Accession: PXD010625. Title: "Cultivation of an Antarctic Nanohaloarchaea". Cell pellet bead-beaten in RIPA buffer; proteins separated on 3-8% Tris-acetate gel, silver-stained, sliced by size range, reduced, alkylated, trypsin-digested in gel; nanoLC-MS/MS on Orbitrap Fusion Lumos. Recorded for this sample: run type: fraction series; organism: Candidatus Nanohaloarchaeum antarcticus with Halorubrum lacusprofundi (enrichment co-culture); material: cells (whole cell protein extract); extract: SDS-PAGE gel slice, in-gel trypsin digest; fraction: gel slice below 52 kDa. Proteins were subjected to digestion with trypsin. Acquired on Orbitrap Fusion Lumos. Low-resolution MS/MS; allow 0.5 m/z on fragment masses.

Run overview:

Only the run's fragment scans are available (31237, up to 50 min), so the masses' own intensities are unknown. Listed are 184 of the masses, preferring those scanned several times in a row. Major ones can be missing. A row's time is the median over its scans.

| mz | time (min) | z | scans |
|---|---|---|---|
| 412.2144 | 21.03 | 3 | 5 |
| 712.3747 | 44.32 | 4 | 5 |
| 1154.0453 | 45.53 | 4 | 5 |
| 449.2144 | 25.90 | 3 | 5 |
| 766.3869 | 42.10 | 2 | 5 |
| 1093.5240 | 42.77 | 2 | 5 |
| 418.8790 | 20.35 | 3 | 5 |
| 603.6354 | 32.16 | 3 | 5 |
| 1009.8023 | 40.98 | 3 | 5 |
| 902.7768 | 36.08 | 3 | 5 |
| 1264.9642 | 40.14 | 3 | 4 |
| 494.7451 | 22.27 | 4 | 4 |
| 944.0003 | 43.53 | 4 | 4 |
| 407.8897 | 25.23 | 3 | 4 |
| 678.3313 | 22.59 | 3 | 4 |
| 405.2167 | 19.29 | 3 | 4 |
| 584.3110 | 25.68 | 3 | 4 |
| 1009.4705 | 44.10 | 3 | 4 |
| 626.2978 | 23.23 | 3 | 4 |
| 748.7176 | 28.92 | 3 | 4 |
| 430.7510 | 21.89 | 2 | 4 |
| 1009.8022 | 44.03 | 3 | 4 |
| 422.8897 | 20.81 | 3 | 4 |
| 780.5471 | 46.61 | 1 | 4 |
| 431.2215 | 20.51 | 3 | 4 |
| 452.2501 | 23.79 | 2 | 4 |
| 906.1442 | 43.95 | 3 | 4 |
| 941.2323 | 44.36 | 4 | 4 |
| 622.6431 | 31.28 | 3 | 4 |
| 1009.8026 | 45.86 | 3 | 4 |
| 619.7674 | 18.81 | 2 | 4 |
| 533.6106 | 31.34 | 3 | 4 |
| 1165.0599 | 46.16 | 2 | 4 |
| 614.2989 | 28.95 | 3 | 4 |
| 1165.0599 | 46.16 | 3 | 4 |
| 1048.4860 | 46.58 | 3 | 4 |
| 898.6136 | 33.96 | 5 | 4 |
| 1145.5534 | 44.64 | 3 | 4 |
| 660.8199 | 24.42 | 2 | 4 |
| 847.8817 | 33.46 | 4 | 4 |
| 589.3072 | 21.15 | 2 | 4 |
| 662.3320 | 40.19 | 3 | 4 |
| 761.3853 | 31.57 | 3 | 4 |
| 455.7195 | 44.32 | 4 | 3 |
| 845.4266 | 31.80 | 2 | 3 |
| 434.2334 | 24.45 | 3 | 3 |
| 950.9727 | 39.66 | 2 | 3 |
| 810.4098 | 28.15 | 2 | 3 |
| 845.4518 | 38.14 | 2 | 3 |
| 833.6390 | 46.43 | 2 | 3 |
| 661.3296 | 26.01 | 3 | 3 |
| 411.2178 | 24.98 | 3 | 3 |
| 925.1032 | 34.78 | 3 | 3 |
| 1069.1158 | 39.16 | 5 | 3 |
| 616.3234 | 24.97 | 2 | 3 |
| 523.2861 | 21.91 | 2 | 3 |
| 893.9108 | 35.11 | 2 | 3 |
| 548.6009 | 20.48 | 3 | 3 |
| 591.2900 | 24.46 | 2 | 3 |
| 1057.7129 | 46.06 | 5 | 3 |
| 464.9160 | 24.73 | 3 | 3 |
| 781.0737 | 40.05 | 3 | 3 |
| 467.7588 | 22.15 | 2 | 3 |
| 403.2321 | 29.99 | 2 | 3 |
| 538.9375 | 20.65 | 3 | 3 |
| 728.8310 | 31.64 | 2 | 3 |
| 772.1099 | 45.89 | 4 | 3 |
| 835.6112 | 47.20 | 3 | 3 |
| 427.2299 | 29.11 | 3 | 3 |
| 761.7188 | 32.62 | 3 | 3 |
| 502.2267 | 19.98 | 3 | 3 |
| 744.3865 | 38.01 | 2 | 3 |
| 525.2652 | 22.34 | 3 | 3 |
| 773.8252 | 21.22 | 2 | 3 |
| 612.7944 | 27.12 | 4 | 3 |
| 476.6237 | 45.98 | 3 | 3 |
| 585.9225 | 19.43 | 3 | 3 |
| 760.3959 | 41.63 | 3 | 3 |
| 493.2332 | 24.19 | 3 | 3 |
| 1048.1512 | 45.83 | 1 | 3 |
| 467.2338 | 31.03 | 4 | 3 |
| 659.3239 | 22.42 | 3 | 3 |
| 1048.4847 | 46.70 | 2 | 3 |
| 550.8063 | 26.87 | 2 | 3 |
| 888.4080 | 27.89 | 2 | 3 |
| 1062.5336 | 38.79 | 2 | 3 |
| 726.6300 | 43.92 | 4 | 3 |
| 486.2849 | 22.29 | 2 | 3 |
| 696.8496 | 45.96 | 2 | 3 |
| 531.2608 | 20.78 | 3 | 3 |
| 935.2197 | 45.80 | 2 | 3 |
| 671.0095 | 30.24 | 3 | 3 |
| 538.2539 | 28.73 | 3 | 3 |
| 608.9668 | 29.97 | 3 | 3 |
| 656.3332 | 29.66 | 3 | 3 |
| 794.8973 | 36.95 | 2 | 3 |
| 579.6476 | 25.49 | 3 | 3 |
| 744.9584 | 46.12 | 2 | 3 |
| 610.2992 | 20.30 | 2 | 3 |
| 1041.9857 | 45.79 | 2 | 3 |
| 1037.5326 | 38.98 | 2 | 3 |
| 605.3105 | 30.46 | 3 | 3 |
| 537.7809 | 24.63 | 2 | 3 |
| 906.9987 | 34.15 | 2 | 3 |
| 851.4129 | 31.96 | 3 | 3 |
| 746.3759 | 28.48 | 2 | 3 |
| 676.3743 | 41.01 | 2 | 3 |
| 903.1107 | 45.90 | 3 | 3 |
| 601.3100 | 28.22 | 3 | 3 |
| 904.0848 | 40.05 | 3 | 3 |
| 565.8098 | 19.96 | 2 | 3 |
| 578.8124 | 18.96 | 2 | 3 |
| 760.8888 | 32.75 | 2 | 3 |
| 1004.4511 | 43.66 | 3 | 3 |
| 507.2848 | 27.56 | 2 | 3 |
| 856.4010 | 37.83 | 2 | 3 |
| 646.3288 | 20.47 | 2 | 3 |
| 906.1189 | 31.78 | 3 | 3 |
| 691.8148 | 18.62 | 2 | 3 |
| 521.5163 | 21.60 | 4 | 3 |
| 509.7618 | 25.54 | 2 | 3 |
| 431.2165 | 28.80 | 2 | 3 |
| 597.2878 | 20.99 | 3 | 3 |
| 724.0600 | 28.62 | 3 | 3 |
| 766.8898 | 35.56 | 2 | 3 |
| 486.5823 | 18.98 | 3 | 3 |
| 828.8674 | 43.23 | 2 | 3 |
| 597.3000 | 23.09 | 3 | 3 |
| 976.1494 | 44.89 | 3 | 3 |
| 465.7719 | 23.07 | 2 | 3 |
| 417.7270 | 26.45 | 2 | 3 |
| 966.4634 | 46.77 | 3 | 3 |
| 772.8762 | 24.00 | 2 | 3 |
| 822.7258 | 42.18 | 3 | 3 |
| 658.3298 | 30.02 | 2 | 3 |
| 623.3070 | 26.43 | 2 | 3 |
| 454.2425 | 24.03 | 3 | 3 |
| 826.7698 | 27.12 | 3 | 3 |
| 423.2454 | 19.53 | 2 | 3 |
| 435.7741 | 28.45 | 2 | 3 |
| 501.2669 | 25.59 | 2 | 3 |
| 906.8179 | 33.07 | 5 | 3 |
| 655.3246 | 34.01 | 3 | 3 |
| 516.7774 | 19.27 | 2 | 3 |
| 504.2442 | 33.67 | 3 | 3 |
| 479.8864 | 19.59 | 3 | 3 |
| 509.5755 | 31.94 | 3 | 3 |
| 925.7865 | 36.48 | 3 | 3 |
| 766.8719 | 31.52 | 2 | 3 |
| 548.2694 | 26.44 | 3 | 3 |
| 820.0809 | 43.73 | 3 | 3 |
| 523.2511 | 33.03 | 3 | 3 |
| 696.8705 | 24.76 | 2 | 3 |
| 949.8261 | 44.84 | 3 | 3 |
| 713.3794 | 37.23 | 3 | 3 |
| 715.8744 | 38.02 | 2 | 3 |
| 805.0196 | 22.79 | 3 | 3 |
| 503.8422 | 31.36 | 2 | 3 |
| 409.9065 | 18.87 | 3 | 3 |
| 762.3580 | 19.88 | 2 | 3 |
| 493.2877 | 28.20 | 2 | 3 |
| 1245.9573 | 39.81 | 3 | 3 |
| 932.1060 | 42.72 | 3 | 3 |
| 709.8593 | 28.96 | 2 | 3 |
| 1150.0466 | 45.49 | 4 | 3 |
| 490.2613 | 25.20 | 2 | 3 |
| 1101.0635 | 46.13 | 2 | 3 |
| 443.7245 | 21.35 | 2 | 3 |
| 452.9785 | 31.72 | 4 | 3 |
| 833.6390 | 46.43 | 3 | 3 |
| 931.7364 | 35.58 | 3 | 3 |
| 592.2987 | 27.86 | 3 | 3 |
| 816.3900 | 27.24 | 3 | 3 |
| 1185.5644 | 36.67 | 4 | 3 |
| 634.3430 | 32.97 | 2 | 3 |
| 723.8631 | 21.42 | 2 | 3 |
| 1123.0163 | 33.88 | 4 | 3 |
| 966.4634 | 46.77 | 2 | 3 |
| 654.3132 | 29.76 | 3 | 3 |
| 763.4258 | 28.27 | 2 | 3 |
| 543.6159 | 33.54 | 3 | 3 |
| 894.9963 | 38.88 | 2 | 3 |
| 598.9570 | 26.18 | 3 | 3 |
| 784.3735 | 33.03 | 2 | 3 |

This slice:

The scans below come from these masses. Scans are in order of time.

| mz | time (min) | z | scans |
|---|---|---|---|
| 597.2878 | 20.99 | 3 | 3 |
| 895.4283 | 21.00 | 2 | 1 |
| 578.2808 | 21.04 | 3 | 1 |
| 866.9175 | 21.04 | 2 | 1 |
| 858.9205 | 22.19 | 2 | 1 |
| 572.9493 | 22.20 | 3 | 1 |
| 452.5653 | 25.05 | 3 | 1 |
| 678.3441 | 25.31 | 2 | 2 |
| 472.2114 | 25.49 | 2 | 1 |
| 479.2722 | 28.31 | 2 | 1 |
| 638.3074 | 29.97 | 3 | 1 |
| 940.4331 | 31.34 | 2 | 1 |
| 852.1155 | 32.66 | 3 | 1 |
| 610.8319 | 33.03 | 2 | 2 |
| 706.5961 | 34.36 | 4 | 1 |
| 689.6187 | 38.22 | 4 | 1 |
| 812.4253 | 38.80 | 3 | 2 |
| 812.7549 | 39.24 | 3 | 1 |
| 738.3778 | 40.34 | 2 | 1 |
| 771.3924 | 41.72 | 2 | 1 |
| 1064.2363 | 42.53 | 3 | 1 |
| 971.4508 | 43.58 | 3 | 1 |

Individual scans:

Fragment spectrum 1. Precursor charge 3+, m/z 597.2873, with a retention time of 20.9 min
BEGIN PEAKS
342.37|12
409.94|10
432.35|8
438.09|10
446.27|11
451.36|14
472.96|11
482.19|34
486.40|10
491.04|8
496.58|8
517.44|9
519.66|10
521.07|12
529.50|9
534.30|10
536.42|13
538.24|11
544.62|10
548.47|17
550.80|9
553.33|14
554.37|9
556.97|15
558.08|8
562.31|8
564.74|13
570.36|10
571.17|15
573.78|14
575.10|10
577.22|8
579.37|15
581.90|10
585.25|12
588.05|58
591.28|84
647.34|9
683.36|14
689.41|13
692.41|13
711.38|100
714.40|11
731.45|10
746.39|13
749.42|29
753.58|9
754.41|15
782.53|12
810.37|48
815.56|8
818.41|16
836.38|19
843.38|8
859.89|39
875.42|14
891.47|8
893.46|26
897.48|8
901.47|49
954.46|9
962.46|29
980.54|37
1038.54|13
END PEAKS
Rank 1: no peptide assigned

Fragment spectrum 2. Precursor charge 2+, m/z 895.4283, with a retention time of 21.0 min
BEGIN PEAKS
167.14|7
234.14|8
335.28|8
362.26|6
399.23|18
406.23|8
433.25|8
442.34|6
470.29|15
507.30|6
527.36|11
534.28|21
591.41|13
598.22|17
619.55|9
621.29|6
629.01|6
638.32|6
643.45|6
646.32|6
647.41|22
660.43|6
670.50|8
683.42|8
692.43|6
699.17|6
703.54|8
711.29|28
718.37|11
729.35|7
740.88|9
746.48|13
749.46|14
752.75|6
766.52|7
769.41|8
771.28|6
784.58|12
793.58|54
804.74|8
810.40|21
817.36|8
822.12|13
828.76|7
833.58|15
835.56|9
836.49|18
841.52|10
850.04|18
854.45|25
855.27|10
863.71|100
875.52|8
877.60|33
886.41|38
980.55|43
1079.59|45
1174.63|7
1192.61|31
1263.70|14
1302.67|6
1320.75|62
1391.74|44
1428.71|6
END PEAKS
Rank 1: (+57.02)-M(+15.99)GHAGAIVSGSGTGTAQSK
Confidence in the match: 55%
Other candidates: M(+15.99)GH(+57.02)AGAIVSGSGTGTAQSK (confidence 15%); other (confidence 30%)
Explained peaks, taking the likeliest candidate: 362.26 (y3+), 399.23 (b3+), 433.25 (y4+), 442.34 (a4+), 470.29 (b4+), 527.36 (b5+), 534.28 (y5+), 591.41 (y6+), 598.22 (b6+), 629.01 (b14++), 683.42 (a7+), 692.43 (y7+), 711.29 (b7+), 749.46 (y8+), 784.58 (y18-H2O++), 793.58 (y18++), 810.40 (b8+), 836.49 (y9+), 875.52 (y10-H2O+), 886.41 (p-H2O++), 980.55 (y11+), 1079.59 (y12+), 1174.63 (y13-H2O+), 1192.61 (y13+), 1263.70 (y14+), 1302.67 (y15-H2O+), 1320.75 (y15+), 1391.74 (y16+), 1428.71 (b16+)

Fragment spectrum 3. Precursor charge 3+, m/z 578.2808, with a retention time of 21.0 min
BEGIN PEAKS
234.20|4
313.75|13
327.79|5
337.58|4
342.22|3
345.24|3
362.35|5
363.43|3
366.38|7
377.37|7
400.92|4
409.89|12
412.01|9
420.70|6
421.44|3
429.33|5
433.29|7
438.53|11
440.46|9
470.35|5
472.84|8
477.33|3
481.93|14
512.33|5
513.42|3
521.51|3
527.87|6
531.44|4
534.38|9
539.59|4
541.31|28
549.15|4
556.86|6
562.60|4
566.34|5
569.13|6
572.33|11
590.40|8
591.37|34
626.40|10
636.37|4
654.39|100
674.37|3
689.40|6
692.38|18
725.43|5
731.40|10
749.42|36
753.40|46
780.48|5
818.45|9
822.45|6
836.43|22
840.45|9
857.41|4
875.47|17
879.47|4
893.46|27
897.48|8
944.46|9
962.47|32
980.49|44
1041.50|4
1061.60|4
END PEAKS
Rank 1: M(+15.99)GHAGAIVSGSGTGTAQSK
Confidence in the match: 99%
Other candidates: n/a
Explained peaks: 234.20 (y2+), 342.22 (b3+), 345.24 (y3-NH3+), 362.35 (y3+), 409.89 (y9-H2O++), 412.01 (b9-H2O++), 420.70 (b9++), 433.29 (y4+), 440.46 (b10-H2O++), 470.35 (b5+), 481.93 (y11-H2O++), 534.38 (y5+), 541.31 (b6+), 591.37 (y6+), 626.40 (a7+), 636.37 (b7-H2O+), 654.39 (b7+), 674.37 (y7-H2O+), 692.38 (y7+), 725.43 (a8+), 731.40 (y8-H2O+), 749.42 (y8+), 753.40 (b8+), 818.45 (y9-H2O+), 822.45 (b9-H2O+), 836.43 (y9+), 840.45 (b9+), 875.47 (y10-H2O+), 879.47 (b10-H2O+), 893.46 (y10+), 897.48 (b10+), 980.49 (y11+), 1041.50 (b12+), 1061.60 (y12-H2O+)

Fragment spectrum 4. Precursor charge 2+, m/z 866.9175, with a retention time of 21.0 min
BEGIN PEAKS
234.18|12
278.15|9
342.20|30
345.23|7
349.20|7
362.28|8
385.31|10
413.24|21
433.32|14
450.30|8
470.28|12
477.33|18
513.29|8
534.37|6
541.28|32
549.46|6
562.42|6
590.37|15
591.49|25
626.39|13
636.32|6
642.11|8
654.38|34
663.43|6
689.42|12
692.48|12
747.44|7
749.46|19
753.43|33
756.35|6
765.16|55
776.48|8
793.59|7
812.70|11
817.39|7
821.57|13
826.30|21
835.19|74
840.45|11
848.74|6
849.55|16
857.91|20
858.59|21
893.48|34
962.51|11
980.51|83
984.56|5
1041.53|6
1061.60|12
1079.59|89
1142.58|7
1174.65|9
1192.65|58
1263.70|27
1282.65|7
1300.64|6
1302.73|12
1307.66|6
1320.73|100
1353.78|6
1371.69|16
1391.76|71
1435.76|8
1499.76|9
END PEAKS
Same neutral mass as scan 3, at another charge and at about the same time. The peaks in common include that scan's y3+, y4+, y5+, y6+, y7+, y8+, y10+ and y11+.
Rank 1: M(+15.99)GHAGAIVSGSGTGTAQSK
Confidence in the match: 99%
Other candidates: n/a
Explained peaks: 234.18 (y2+), 342.20 (b3+), 345.23 (y3-NH3+), 362.28 (y3+), 385.31 (a4+), 413.24 (b4+), 433.32 (y4+), 470.28 (b5+), 513.29 (a6+), 534.37 (y5+), 541.28 (b6+), 591.49 (y6+), 626.39 (a7+), 636.32 (b7-H2O+), 654.38 (b7+), 692.48 (y7+), 749.46 (y8+), 753.43 (b8+), 765.16 (y17++), 793.59 (y18++), 840.45 (b9+), 857.91 (p-H2O++), 893.48 (y10+), 962.51 (y11-H2O+), 980.51 (y11+), 984.56 (b11+), 1041.53 (b12+), 1061.60 (y12-H2O+), 1079.59 (y12+), 1142.58 (b13+), 1174.65 (y13-H2O+), 1192.65 (y13+), 1263.70 (y14+), 1282.65 (b15-H2O+), 1300.64 (b15+), 1302.73 (y15-H2O+), 1320.73 (y15+), 1353.78 (b16-H2O+), 1371.69 (b16+), 1391.76 (y16+), 1499.76 (b17+)

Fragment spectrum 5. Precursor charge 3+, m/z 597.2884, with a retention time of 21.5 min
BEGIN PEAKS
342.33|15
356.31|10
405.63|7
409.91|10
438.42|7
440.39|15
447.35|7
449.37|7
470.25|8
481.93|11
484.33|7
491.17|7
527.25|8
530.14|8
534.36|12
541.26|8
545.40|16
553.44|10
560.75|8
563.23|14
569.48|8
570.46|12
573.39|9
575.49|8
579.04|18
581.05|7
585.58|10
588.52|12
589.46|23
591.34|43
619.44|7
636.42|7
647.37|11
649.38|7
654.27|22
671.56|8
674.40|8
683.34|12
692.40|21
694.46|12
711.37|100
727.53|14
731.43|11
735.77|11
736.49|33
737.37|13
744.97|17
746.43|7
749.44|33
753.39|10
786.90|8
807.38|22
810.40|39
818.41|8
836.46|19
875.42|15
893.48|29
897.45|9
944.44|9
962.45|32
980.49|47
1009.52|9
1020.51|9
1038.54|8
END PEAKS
Rank 1: M(+15.99)GH(+57.02)AGAIVSGSGTGTAQSK
Confidence in the match: 40%
Other candidates: (+57.02)-M(+15.99)GHAGAIVSGSGTGTAQSK (confidence 25%); other (confidence 35%)
Explained peaks, taking the likeliest candidate: 356.31 (b7++), 438.42 (y10-H2O++), 440.39 (b9-H2O++), 447.35 (y10++), 449.37 (b9++), 470.25 (b4+), 527.25 (b5+), 534.36 (y5+), 591.34 (y6+), 674.40 (y7-H2O+), 683.34 (a7+), 692.40 (y7+), 711.37 (b7+), 731.43 (y8-H2O+), 749.44 (y8+), 810.40 (b8+), 836.46 (y9+), 893.48 (y10+), 897.45 (b9+), 980.49 (y11+)

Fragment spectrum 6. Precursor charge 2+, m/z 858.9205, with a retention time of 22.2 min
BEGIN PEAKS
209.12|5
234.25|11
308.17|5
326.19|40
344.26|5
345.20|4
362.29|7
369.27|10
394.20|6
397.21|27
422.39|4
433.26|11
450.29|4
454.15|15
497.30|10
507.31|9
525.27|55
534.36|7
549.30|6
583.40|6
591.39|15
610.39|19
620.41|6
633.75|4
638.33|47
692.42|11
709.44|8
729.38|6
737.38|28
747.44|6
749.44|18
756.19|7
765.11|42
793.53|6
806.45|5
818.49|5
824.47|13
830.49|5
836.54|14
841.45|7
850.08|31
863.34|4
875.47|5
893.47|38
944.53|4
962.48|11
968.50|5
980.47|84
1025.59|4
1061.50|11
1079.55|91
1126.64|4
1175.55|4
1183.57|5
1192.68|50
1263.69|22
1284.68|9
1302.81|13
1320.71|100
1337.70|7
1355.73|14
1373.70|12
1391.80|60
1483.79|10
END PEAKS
Compared with scan 4, this peptide measures about 15.99 Da lighter. The peaks in common include that scan's y11+, y12+, y13+, y14+, y15+, y16+, y17++ and y18++. Shifted by that mass: that scan's b3+ to 326.19, b4+ to 397.21, b5+ to 454.15, b6+ to 525.27, b7+ to 638.33.
Rank 1: MGHAGAIVSGSGTGTAQSK
Confidence in the match: 99%
Other candidates: n/a
Explained peaks: 234.25 (y2+), 308.17 (b3-H2O+), 326.19 (b3+), 344.26 (y3-H2O+), 362.29 (y3+), 369.27 (a4+), 397.21 (b4+), 433.26 (y4+), 454.15 (b5+), 497.30 (a6+), 507.31 (b6-H2O+), 525.27 (b6+), 534.36 (y5+), 591.39 (y6+), 610.39 (a7+), 620.41 (b7-H2O+), 638.33 (b7+), 692.42 (y7+), 709.44 (a8+), 737.38 (b8+), 749.44 (y8+), 765.11 (y17++), 793.53 (y18++), 806.45 (b9-H2O+), 818.49 (y9-H2O+), 824.47 (b9+), 836.54 (y9+), 850.08 (p-H2O++), 863.34 (b10-H2O+), 875.47 (y10-H2O+), 893.47 (y10+), 962.48 (y11-H2O+), 968.50 (b11+), 980.47 (y11+), 1025.59 (b12+), 1061.50 (y12-H2O+), 1079.55 (y12+), 1126.64 (b13+), 1175.55 (y13-NH3+), 1183.57 (b14+), 1192.68 (y13+), 1263.69 (y14+), 1284.68 (b15+), 1302.81 (y15-H2O+), 1320.71 (y15+), 1337.70 (b16-H2O+), 1355.73 (b16+), 1373.70 (y16-H2O+), 1391.80 (y16+), 1483.79 (b17+)

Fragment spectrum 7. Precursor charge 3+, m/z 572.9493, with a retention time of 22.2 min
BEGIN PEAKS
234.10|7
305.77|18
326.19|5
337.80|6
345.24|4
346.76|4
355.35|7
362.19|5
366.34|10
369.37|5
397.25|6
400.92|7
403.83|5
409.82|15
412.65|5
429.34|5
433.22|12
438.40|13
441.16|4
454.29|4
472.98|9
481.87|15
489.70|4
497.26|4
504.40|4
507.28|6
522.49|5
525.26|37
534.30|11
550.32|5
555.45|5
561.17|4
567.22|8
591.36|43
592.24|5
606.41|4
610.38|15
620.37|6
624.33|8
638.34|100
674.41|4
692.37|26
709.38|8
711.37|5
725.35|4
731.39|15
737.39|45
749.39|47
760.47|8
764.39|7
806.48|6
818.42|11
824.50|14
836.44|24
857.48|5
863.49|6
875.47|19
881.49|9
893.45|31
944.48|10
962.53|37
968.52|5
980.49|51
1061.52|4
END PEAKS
Same neutral mass as scan 6, at another charge and at about the same time. Shared peaks include that scan's y4+, y5+, y6+, y7+, y8+, y9+, y10+ and y11+.
Rank 1: MGHAGAIVSGSGTGTAQSK
Confidence in the match: 99%
Other candidates: n/a
Explained peaks: 234.10 (y2+), 326.19 (b3+), 345.24 (y3-NH3+), 346.76 (y7++), 362.19 (y3+), 397.25 (b4+), 409.82 (y9-H2O++), 412.65 (b9++), 433.22 (y4+), 438.40 (y10-H2O++), 441.16 (b10++), 454.29 (b5+), 481.87 (y11-H2O++), 497.26 (a6+), 507.28 (b6-H2O+), 525.26 (b6+), 534.30 (y5+), 591.36 (y6+), 610.38 (a7+), 620.37 (b7-H2O+), 638.34 (b7+), 674.41 (y7-H2O+), 692.37 (y7+), 709.38 (a8+), 731.39 (y8-H2O+), 737.39 (b8+), 749.39 (y8+), 818.42 (y9-H2O+), 824.50 (b9+), 836.44 (y9+), 863.49 (b10-H2O+), 875.47 (y10-H2O+), 881.49 (b10+), 893.45 (y10+), 968.52 (b11+), 980.49 (y11+), 1061.52 (y12-H2O+)

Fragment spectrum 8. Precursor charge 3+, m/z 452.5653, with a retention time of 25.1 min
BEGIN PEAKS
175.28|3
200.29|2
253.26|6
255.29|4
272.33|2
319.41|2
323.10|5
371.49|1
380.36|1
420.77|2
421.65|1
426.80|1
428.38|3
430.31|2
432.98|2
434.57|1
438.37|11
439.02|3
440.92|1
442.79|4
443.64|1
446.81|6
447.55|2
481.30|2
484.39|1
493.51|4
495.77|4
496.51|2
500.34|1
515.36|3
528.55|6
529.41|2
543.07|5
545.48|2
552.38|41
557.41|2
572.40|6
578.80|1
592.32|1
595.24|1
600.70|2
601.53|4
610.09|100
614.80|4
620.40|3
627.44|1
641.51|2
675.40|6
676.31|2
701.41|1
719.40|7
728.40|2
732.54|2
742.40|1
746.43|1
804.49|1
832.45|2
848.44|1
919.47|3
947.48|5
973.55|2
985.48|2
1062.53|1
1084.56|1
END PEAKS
Rank 1: HDLDRFGSGVPR
Confidence in the match: 99%
Other candidates: n/a
Explained peaks: 175.28 (y1+), 253.26 (b2+), 255.29 (y2-NH3+), 272.33 (y2+), 319.41 (b5++), 428.38 (y4+), 438.37 (y8++), 481.30 (b4+), 493.51 (b9++), 495.77 (y9++), 515.36 (y5+), 543.07 (b10++), 552.38 (y10++), 572.40 (y6+), 610.09 (y11++), 620.40 (b5-NH3+), 719.40 (y7+), 1084.56 (b10+)

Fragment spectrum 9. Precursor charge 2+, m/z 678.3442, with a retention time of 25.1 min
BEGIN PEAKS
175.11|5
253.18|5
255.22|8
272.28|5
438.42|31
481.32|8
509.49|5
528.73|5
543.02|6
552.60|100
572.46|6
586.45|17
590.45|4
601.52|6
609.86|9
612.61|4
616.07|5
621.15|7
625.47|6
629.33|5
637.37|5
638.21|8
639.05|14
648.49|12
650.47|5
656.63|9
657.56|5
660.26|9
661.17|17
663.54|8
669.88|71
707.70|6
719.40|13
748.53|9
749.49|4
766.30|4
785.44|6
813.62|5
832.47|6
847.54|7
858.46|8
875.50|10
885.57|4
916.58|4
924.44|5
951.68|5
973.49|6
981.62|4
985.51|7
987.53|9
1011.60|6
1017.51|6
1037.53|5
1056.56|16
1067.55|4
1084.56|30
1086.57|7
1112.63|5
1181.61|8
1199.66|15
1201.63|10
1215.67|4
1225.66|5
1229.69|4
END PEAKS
The same neutral mass as scan 8, at another charge and at about the same time. The peaks in common include scan 8's b10+, y1+, y2+, y6+, y7+, y8++, y10++ and y11++.
Rank 1: HDLDRFGSGVPR
Confidence in the match: 99%
Other candidates: n/a
Explained peaks: 175.11 (y1+), 253.18 (b2+), 255.22 (y2-NH3+), 272.28 (y2+), 438.42 (y8++), 481.32 (b4+), 552.60 (y10++), 572.46 (y6+), 609.86 (y11++), 637.37 (b5+), 719.40 (y7+), 766.30 (b6-H2O+), 858.46 (y8-NH3+), 875.50 (y8+), 973.49 (y9-NH3+), 985.51 (b9+), 1056.56 (a10+), 1067.55 (b10-NH3+), 1084.56 (b10+), 1086.57 (y10-NH3+), 1181.61 (b11+), 1201.63 (y11-NH3+)

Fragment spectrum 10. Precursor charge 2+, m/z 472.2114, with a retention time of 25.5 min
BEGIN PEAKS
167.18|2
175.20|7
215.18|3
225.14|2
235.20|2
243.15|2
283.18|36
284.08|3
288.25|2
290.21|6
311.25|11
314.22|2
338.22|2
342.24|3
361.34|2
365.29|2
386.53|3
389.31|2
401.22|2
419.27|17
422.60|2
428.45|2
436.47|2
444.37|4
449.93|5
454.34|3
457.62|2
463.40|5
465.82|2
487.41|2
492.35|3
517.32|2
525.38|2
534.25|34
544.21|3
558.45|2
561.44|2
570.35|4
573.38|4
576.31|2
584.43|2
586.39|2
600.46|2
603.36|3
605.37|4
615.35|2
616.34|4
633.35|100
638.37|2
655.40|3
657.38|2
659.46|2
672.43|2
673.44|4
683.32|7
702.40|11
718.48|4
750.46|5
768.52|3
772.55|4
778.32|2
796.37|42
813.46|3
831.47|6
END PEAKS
Rank 1: FYVDEDR
Confidence in the match: 99%
Other candidates: n/a
Explained peaks: 175.20 (y1+), 283.18 (a2+), 290.21 (y2+), 311.25 (b2+), 419.27 (y3+), 517.32 (y4-NH3+), 534.25 (y4+), 616.34 (y5-NH3+), 633.35 (y5+), 796.37 (y6+)

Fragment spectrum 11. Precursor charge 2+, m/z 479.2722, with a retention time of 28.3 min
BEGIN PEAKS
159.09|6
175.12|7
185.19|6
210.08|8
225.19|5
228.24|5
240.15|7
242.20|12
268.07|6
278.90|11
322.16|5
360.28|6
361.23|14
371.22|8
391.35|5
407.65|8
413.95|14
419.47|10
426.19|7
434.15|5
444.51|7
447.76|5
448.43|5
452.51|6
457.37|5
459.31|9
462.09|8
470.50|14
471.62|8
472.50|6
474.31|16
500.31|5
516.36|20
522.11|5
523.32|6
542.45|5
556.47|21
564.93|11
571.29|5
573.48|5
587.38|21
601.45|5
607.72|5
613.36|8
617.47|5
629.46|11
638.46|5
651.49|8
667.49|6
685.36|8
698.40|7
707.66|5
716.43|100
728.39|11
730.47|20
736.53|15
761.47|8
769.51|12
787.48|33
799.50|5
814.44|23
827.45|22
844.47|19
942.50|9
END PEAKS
Rank 1: LQELLGER
Confidence in the match: 99%
Other candidates: n/a
Explained peaks: 175.12 (y1+), 225.19 (b2-NH3+), 242.20 (b2+), 361.23 (y3+), 371.22 (b3+), 413.95 (y7-H2O++), 457.37 (y4-NH3+), 470.50 (p-H2O++), 474.31 (y4+), 587.38 (y5+), 698.40 (y6-H2O+), 716.43 (y6+), 827.45 (y7-NH3+), 844.47 (y7+)

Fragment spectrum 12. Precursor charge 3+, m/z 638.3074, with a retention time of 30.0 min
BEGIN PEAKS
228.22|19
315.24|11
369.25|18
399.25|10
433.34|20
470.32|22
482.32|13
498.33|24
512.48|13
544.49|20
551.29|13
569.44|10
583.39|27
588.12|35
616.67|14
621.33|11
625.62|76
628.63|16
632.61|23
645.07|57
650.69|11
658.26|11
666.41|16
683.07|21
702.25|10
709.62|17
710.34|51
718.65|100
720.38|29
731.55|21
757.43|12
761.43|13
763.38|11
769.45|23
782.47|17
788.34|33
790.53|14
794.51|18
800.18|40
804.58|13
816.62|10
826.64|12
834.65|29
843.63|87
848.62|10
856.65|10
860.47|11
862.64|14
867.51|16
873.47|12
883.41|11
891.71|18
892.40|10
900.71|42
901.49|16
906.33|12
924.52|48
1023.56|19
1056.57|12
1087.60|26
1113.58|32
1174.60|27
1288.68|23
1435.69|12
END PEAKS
Rank 1: LNSYFNSYGFHTIHGR
Confidence in the match: 99%
Other candidates: n/a
Explained peaks: 228.22 (b2+), 315.24 (b3+), 369.25 (y3+), 482.32 (y4+), 544.49 (y9++), 583.39 (y5+), 588.12 (y10++), 632.61 (p-H2O+++), 645.07 (y11++), 718.65 (y12++), 720.38 (y6+), 800.18 (y13++), 843.63 (y14++), 867.51 (y7+), 900.71 (y15++), 924.52 (y8+), 1087.60 (y9+), 1174.60 (y10+), 1288.68 (y11+), 1435.69 (y12+)

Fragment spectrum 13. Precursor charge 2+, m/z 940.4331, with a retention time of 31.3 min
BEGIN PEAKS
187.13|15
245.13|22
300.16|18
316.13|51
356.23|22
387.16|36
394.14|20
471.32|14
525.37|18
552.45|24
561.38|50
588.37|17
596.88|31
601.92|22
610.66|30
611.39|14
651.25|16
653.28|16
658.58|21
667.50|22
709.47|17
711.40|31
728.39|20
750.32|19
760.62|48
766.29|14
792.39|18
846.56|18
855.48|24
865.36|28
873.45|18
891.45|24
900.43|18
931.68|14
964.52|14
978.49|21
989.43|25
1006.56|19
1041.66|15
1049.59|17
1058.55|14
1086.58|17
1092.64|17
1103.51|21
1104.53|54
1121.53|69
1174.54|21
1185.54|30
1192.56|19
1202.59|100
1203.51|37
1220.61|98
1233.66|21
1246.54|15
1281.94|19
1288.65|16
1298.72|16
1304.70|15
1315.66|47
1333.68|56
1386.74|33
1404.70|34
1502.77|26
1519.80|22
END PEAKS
Rank 1: no reliable match

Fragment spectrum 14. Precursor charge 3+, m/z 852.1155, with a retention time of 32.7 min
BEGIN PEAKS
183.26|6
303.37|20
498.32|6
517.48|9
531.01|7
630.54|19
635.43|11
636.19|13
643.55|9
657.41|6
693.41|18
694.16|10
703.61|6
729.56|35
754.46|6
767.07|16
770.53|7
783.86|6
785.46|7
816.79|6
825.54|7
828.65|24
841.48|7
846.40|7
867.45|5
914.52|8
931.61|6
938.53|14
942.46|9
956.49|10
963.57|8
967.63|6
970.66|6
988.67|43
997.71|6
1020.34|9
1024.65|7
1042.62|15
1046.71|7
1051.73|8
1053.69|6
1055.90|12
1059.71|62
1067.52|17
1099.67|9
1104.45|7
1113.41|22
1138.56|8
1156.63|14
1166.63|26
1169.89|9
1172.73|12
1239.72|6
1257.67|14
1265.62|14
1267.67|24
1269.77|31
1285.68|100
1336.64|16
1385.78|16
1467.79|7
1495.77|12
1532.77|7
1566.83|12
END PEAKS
Rank 1: ESIDAIREQGGEPIAC(+57.02)VVLVDKR
Confidence in the match: 99%
Other candidates: n/a
Explained peaks: 303.37 (y2+), 498.32 (b5-H2O+), 517.48 (y4+), 630.54 (y5+), 635.43 (y11++), 643.55 (b12++), 729.56 (y6+), 783.86 (b15++), 785.46 (b7+), 828.65 (y7+), 846.40 (p-H2O+++), 914.52 (b8+), 970.66 (y8-H2O+), 988.67 (y8+), 1020.34 (y18++), 1024.65 (b9-H2O+), 1042.62 (b9+), 1046.71 (y19-H2O++), 1055.90 (y19++), 1059.71 (y9+), 1099.67 (b10+), 1113.41 (y20++), 1138.56 (b11-H2O+), 1156.63 (b11+), 1169.89 (y21++), 1172.73 (y10+), 1267.67 (b12-H2O+), 1269.77 (y11+), 1285.68 (b12+), 1495.77 (b14+), 1566.83 (b15+)

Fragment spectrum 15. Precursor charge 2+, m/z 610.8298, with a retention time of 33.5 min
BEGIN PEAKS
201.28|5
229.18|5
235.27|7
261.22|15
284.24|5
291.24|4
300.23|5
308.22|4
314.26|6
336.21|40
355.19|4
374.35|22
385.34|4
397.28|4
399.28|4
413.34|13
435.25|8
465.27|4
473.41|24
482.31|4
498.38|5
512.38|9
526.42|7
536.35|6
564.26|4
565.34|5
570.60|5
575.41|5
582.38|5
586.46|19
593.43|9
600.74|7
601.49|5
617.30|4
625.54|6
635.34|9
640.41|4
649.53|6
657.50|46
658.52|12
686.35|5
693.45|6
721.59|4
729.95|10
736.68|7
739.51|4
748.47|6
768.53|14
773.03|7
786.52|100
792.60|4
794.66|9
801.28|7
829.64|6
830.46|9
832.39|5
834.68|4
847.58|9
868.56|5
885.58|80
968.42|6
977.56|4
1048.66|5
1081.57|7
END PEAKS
Rank 1: N(+0.98)GYVEAIVLNK
Confidence in the match: 98%
Other candidates: n/a
Explained peaks: 261.22 (y2+), 308.22 (a3+), 336.21 (b3+), 374.35 (y3+), 435.25 (b4+), 473.41 (y4+), 536.35 (a5+), 564.26 (b5+), 586.46 (y5+), 617.30 (b6-H2O+), 635.34 (b6+), 640.41 (y6-NH3+), 657.50 (y6+), 658.52 (y6+ 13C), 748.47 (b7+), 768.53 (y7-H2O+), 786.52 (y7+), 830.46 (b8-NH3+), 847.58 (b8+), 868.56 (y8-NH3+), 885.58 (y8+), 1048.66 (y9+)

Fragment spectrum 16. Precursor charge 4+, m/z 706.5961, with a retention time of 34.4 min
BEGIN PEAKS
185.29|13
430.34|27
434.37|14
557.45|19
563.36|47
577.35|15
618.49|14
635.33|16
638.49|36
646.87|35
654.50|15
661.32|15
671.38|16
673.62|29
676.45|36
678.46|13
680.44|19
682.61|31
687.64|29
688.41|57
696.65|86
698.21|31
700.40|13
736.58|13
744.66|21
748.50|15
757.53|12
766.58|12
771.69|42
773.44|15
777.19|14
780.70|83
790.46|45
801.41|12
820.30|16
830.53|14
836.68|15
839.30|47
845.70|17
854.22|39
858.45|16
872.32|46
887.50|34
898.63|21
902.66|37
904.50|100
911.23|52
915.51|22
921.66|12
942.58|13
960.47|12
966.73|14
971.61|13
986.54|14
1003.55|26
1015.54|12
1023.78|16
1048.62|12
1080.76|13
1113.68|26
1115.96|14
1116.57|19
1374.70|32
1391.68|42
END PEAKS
Rank 1: QLLDHAAEHGYGVPAFNVNNLEQMR
Confidence in the match: 99%
Other candidates: n/a
Explained peaks: 434.37 (y3+), 563.36 (y4+), 618.49 (b11++), 646.87 (b12++), 661.32 (b6-NH3+), 676.45 (y5+), 678.46 (b6+), 687.64 (b13-H2O++), 696.65 (b13++), 757.53 (y13-H2O++), 766.58 (y13++), 773.44 (y6-NH3+), 780.70 (b15++), 790.46 (y6+), 854.22 (b16++), 887.50 (y7-NH3+), 904.50 (y7+), 911.23 (b17++), 960.47 (b18++), 986.54 (y8-NH3+), 1003.55 (y8+), 1015.54 (b9+), 1391.68 (b13+)

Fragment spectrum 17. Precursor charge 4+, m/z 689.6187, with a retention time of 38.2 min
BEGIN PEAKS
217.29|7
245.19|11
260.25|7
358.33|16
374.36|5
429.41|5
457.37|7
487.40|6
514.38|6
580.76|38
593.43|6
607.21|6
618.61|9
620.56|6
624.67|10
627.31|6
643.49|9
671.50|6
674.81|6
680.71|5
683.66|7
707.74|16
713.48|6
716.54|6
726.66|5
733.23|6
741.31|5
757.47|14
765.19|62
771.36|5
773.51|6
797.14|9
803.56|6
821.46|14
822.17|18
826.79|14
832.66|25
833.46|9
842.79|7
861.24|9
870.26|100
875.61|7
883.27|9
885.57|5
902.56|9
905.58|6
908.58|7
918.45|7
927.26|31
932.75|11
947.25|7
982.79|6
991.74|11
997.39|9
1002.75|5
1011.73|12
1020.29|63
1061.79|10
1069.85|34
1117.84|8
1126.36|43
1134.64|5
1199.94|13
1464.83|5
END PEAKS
Rank 1: MKPFLVGEN(+0.98)PLDIDRLYEHLVQK
Confidence in the match: 75%
Other candidates: MKPFLVGENPLDIDRLYEHLVQK as its M+1 isotope (confidence 10%); other (confidence 15%)
Explained peaks, taking the likeliest candidate: 260.25 (b2+), 374.36 (y3+), 487.40 (y4+), 580.76 (y14+++), 593.43 (y9++), 624.67 (y5+), 707.74 (y11++), 716.54 (b6+), 757.47 (b19+++), 765.19 (y12++), 773.51 (b7+), 821.46 (y13++), 861.24 (y14-H2O++), 870.26 (y14++), 875.61 (y22+++), 885.57 (b8-NH3+), 902.56 (b8+), 918.45 (y15-H2O++), 927.26 (y15++), 1011.73 (y17-H2O++ or y8-H2O+), 1020.29 (y17++), 1069.85 (y18++), 1126.36 (y19++ or b19-H2O++), 1199.94 (y20++)

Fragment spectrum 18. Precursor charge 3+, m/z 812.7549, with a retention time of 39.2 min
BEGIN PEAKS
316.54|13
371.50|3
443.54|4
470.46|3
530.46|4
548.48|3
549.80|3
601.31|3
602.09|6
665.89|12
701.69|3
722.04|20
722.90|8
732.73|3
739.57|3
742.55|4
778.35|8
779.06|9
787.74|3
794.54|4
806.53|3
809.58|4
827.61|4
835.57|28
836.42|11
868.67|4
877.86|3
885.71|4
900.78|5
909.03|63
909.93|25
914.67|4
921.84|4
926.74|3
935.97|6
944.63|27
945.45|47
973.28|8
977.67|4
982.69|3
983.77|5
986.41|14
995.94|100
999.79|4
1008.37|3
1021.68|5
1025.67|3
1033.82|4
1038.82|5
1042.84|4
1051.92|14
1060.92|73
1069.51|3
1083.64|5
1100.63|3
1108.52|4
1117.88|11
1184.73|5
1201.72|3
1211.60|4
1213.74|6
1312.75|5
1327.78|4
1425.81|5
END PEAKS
Rank 1: SDLMTAFN(+0.98)IIQTGGTPSLISGRR
Confidence in the match: 35%
Other candidates: SDLMTAFNIIQ(+0.98)TGGTPSLISGRR (confidence 20%); other (confidence 45%)
Explained peaks, taking the likeliest candidate: 722.04 (y14++), 885.71 (y8+), 909.03 (y17++), 945.45 (y18++), 986.41 (y9+), 995.94 (y19++), 1051.92 (y20-H2O++), 1060.92 (y20++), 1100.63 (y11+), 1117.88 (y21++), 1201.72 (y12+)

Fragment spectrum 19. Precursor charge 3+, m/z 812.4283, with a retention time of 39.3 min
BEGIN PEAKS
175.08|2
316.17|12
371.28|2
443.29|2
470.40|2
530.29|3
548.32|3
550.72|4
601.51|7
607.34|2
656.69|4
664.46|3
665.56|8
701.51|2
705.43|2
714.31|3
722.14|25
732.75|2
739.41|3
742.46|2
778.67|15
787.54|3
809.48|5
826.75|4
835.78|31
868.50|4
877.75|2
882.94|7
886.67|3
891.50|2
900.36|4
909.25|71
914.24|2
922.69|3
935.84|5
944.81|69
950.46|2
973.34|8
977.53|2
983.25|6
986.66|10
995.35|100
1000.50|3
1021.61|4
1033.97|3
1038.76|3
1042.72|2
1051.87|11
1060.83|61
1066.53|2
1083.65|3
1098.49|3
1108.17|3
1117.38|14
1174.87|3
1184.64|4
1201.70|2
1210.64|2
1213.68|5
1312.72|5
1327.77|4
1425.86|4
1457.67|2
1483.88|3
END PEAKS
Rank 1: SDLMTAFNIIQTGGTPSLISGRR
Confidence in the match: 99%
Other candidates: n/a
Explained peaks: 316.17 (b3+), 371.28 (y3-NH3+), 443.29 (y8++), 530.29 (b5-H2O+), 548.32 (b5+), 550.72 (y11++), 601.51 (y12++), 665.56 (y13++), 701.51 (y6+), 722.14 (y14++), 778.67 (y15++), 835.78 (y16++), 909.25 (y17++), 944.81 (y18++), 986.66 (y9+), 995.35 (y19++), 1051.87 (y20-H2O++ or y20-NH3++), 1060.83 (y20++), 1117.38 (y21++), 1174.87 (y22++), 1184.64 (y12-NH3+), 1201.70 (y12+), 1312.72 (y13-NH3+)

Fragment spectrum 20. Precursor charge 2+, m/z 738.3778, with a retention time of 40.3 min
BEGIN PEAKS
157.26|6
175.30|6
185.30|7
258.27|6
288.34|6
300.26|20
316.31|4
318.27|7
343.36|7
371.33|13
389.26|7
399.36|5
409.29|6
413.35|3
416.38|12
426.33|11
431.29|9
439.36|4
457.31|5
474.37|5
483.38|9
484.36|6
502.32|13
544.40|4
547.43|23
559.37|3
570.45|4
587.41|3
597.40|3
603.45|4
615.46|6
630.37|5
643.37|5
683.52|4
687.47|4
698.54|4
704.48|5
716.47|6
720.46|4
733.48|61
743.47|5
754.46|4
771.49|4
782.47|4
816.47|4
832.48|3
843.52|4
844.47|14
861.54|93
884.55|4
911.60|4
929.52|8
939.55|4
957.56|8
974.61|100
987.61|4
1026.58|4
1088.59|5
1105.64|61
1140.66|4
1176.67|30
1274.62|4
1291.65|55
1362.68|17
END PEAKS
Rank 1: LADAMLQWMQLR
Confidence in the match: 99%
Other candidates: n/a
Explained peaks: 175.30 (y1+), 185.30 (b2+), 288.34 (y2+), 300.26 (b3+), 343.36 (a4+), 371.33 (b4+), 399.36 (y3-NH3+), 416.38 (y3+), 431.29 (y6++), 474.37 (a5+), 502.32 (b5+), 547.43 (y4+), 587.41 (a6+), 597.40 (b6-H2O+), 615.46 (b6+), 716.47 (y5-NH3+), 733.48 (y5+), 743.47 (b7+), 843.52 (y6-H2O+), 844.47 (y6-NH3+), 861.54 (y6+), 911.60 (b8-H2O+), 929.52 (b8+), 957.56 (y7-NH3+), 974.61 (y7+), 1088.59 (y8-NH3+), 1105.64 (y8+), 1176.67 (y9+), 1274.62 (y10-NH3+), 1291.65 (y10+), 1362.68 (y11+)

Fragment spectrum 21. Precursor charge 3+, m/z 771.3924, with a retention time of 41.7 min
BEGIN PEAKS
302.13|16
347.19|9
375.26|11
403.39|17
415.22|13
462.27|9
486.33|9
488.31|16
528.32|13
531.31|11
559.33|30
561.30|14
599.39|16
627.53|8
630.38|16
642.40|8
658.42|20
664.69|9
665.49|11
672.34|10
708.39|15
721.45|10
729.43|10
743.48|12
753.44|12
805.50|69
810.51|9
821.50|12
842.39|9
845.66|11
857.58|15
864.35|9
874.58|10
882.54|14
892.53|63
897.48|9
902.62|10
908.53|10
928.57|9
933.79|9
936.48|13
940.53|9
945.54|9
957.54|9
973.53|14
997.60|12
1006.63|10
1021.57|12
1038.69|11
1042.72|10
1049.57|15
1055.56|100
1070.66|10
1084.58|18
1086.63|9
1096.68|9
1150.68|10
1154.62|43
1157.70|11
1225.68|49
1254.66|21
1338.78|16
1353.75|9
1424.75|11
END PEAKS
Rank 1: ADDLLAPGGYLAVYSPFVEGTR as its M+1 isotope
Confidence in the match: 99%
Other candidates: n/a
Explained peaks: 302.13 (b3+), 403.39 (y7++), 415.22 (b4+), 462.27 (y4+), 528.32 (b5+), 561.30 (y5+), 599.39 (b6+), 708.39 (y6+), 753.44 (b8+), 805.50 (y7+), 810.51 (b9+), 892.53 (y8+), 945.54 (a10+), 973.53 (b10+), 1055.56 (y9+), 1086.63 (b11+), 1154.62 (y10+), 1157.70 (b12+), 1225.68 (y11+), 1338.78 (y12+)

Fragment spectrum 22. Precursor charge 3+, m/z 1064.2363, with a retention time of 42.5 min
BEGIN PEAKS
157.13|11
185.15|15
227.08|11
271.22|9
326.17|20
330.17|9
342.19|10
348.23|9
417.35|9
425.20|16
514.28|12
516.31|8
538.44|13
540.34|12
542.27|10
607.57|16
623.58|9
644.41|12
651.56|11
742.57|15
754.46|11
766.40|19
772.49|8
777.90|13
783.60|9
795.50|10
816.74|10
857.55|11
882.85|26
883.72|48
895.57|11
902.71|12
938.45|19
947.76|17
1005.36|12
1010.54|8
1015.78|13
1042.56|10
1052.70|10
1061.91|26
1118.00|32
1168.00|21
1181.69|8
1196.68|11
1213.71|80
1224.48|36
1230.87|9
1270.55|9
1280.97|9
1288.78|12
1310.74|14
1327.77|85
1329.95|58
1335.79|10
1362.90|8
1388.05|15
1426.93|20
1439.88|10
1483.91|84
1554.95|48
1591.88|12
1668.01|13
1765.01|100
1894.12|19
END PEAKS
Rank 1: ALMTDPEVVLLDEPLAGVNPTLEEKLLDR
Confidence in the match: 99%
Other candidates: n/a
Explained peaks: 157.13 (a2+ or y1-H2O+), 185.15 (b2+), 417.35 (b4+), 514.28 (b5-H2O+), 516.31 (y4+), 607.57 (y10++), 644.41 (y5+), 742.57 (y13++), 777.90 (y14++), 857.55 (b8+), 882.85 (b17++ or y16++), 902.71 (y7+), 947.76 (y17++), 1005.36 (y18++), 1015.78 (y8+), 1061.91 (y19++), 1118.00 (y20++), 1168.00 (y21++), 1196.68 (y10-NH3+), 1213.71 (y10+), 1310.74 (y11-NH3+), 1327.77 (y11+), 1388.05 (y25++), 1426.93 (y12+), 1483.91 (y13+), 1554.95 (y14+), 1668.01 (y15+), 1765.01 (b17+ or y16+), 1894.12 (y17+)

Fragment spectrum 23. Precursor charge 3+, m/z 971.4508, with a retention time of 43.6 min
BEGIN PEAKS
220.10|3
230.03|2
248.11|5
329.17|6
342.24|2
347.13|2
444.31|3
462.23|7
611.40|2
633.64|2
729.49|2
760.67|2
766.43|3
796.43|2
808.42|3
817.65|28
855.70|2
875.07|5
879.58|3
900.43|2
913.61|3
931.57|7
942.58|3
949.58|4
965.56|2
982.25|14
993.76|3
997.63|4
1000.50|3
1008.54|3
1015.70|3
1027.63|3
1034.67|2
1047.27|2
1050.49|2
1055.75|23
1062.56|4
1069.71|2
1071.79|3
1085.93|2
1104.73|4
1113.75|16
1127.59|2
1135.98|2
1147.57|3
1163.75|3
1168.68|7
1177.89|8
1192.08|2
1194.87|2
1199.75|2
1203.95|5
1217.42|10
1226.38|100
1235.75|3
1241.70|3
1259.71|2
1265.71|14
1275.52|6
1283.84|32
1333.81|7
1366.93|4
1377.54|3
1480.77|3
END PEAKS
Rank 1: C(+57.02)SVDPEDFTLDNLLERLENTGSTMR
Confidence in the match: 99%
Other candidates: n/a
Explained peaks: 220.10 (a2+), 230.03 (b2-H2O+), 248.11 (b2+), 329.17 (b3-H2O+), 347.13 (b3+), 462.23 (b4+), 760.67 (y13++), 766.43 (y7+), 817.65 (y14++), 931.57 (y16++), 982.25 (y17++), 1008.54 (y9+), 1055.75 (y18++), 1177.89 (y20++), 1217.42 (y21-H2O++ or y21-NH3++), 1226.38 (y21++), 1283.84 (y22++)

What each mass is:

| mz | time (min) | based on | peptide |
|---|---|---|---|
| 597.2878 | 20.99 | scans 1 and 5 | M(+15.99)GH(+57.02)AGAIVSGSGTGTAQSK (only a guess) |
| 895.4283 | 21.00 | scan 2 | (+57.02)-M(+15.99)GHAGAIVSGSGTGTAQSK (uncertain) |
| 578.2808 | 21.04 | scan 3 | M(+15.99)GHAGAIVSGSGTGTAQSK |
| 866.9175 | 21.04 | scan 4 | M(+15.99)GHAGAIVSGSGTGTAQSK |
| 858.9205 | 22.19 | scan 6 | MGHAGAIVSGSGTGTAQSK |
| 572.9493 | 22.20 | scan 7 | MGHAGAIVSGSGTGTAQSK |
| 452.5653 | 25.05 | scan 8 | HDLDRFGSGVPR |
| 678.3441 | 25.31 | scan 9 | HDLDRFGSGVPR |
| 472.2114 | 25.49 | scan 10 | FYVDEDR |
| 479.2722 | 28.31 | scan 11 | LQELLGER |
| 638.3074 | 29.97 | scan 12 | LNSYFNSYGFHTIHGR |
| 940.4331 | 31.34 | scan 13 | unlabelled |
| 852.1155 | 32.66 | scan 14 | ESIDAIREQGGEPIAC(+57.02)VVLVDKR |
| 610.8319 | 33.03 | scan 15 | N(+0.98)GYVEAIVLNK |
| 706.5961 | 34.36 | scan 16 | QLLDHAAEHGYGVPAFNVNNLEQMR |
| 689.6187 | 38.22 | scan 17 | MKPFLVGEN(+0.98)PLDIDRLYEHLVQK (modification uncertain) |
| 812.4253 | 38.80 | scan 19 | SDLMTAFNIIQTGGTPSLISGRR |
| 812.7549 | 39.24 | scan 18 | SDLMTAFN(+0.98)IIQTGGTPSLISGRR (only a guess) |
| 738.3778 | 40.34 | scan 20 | LADAMLQWMQLR |
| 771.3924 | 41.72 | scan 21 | ADDLLAPGGYLAVYSPFVEGTR as its M+1 isotope |
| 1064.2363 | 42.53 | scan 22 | ALMTDPEVVLLDEPLAGVNPTLEEKLLDR |
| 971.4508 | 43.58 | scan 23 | C(+57.02)SVDPEDFTLDNLLERLENTGSTMR |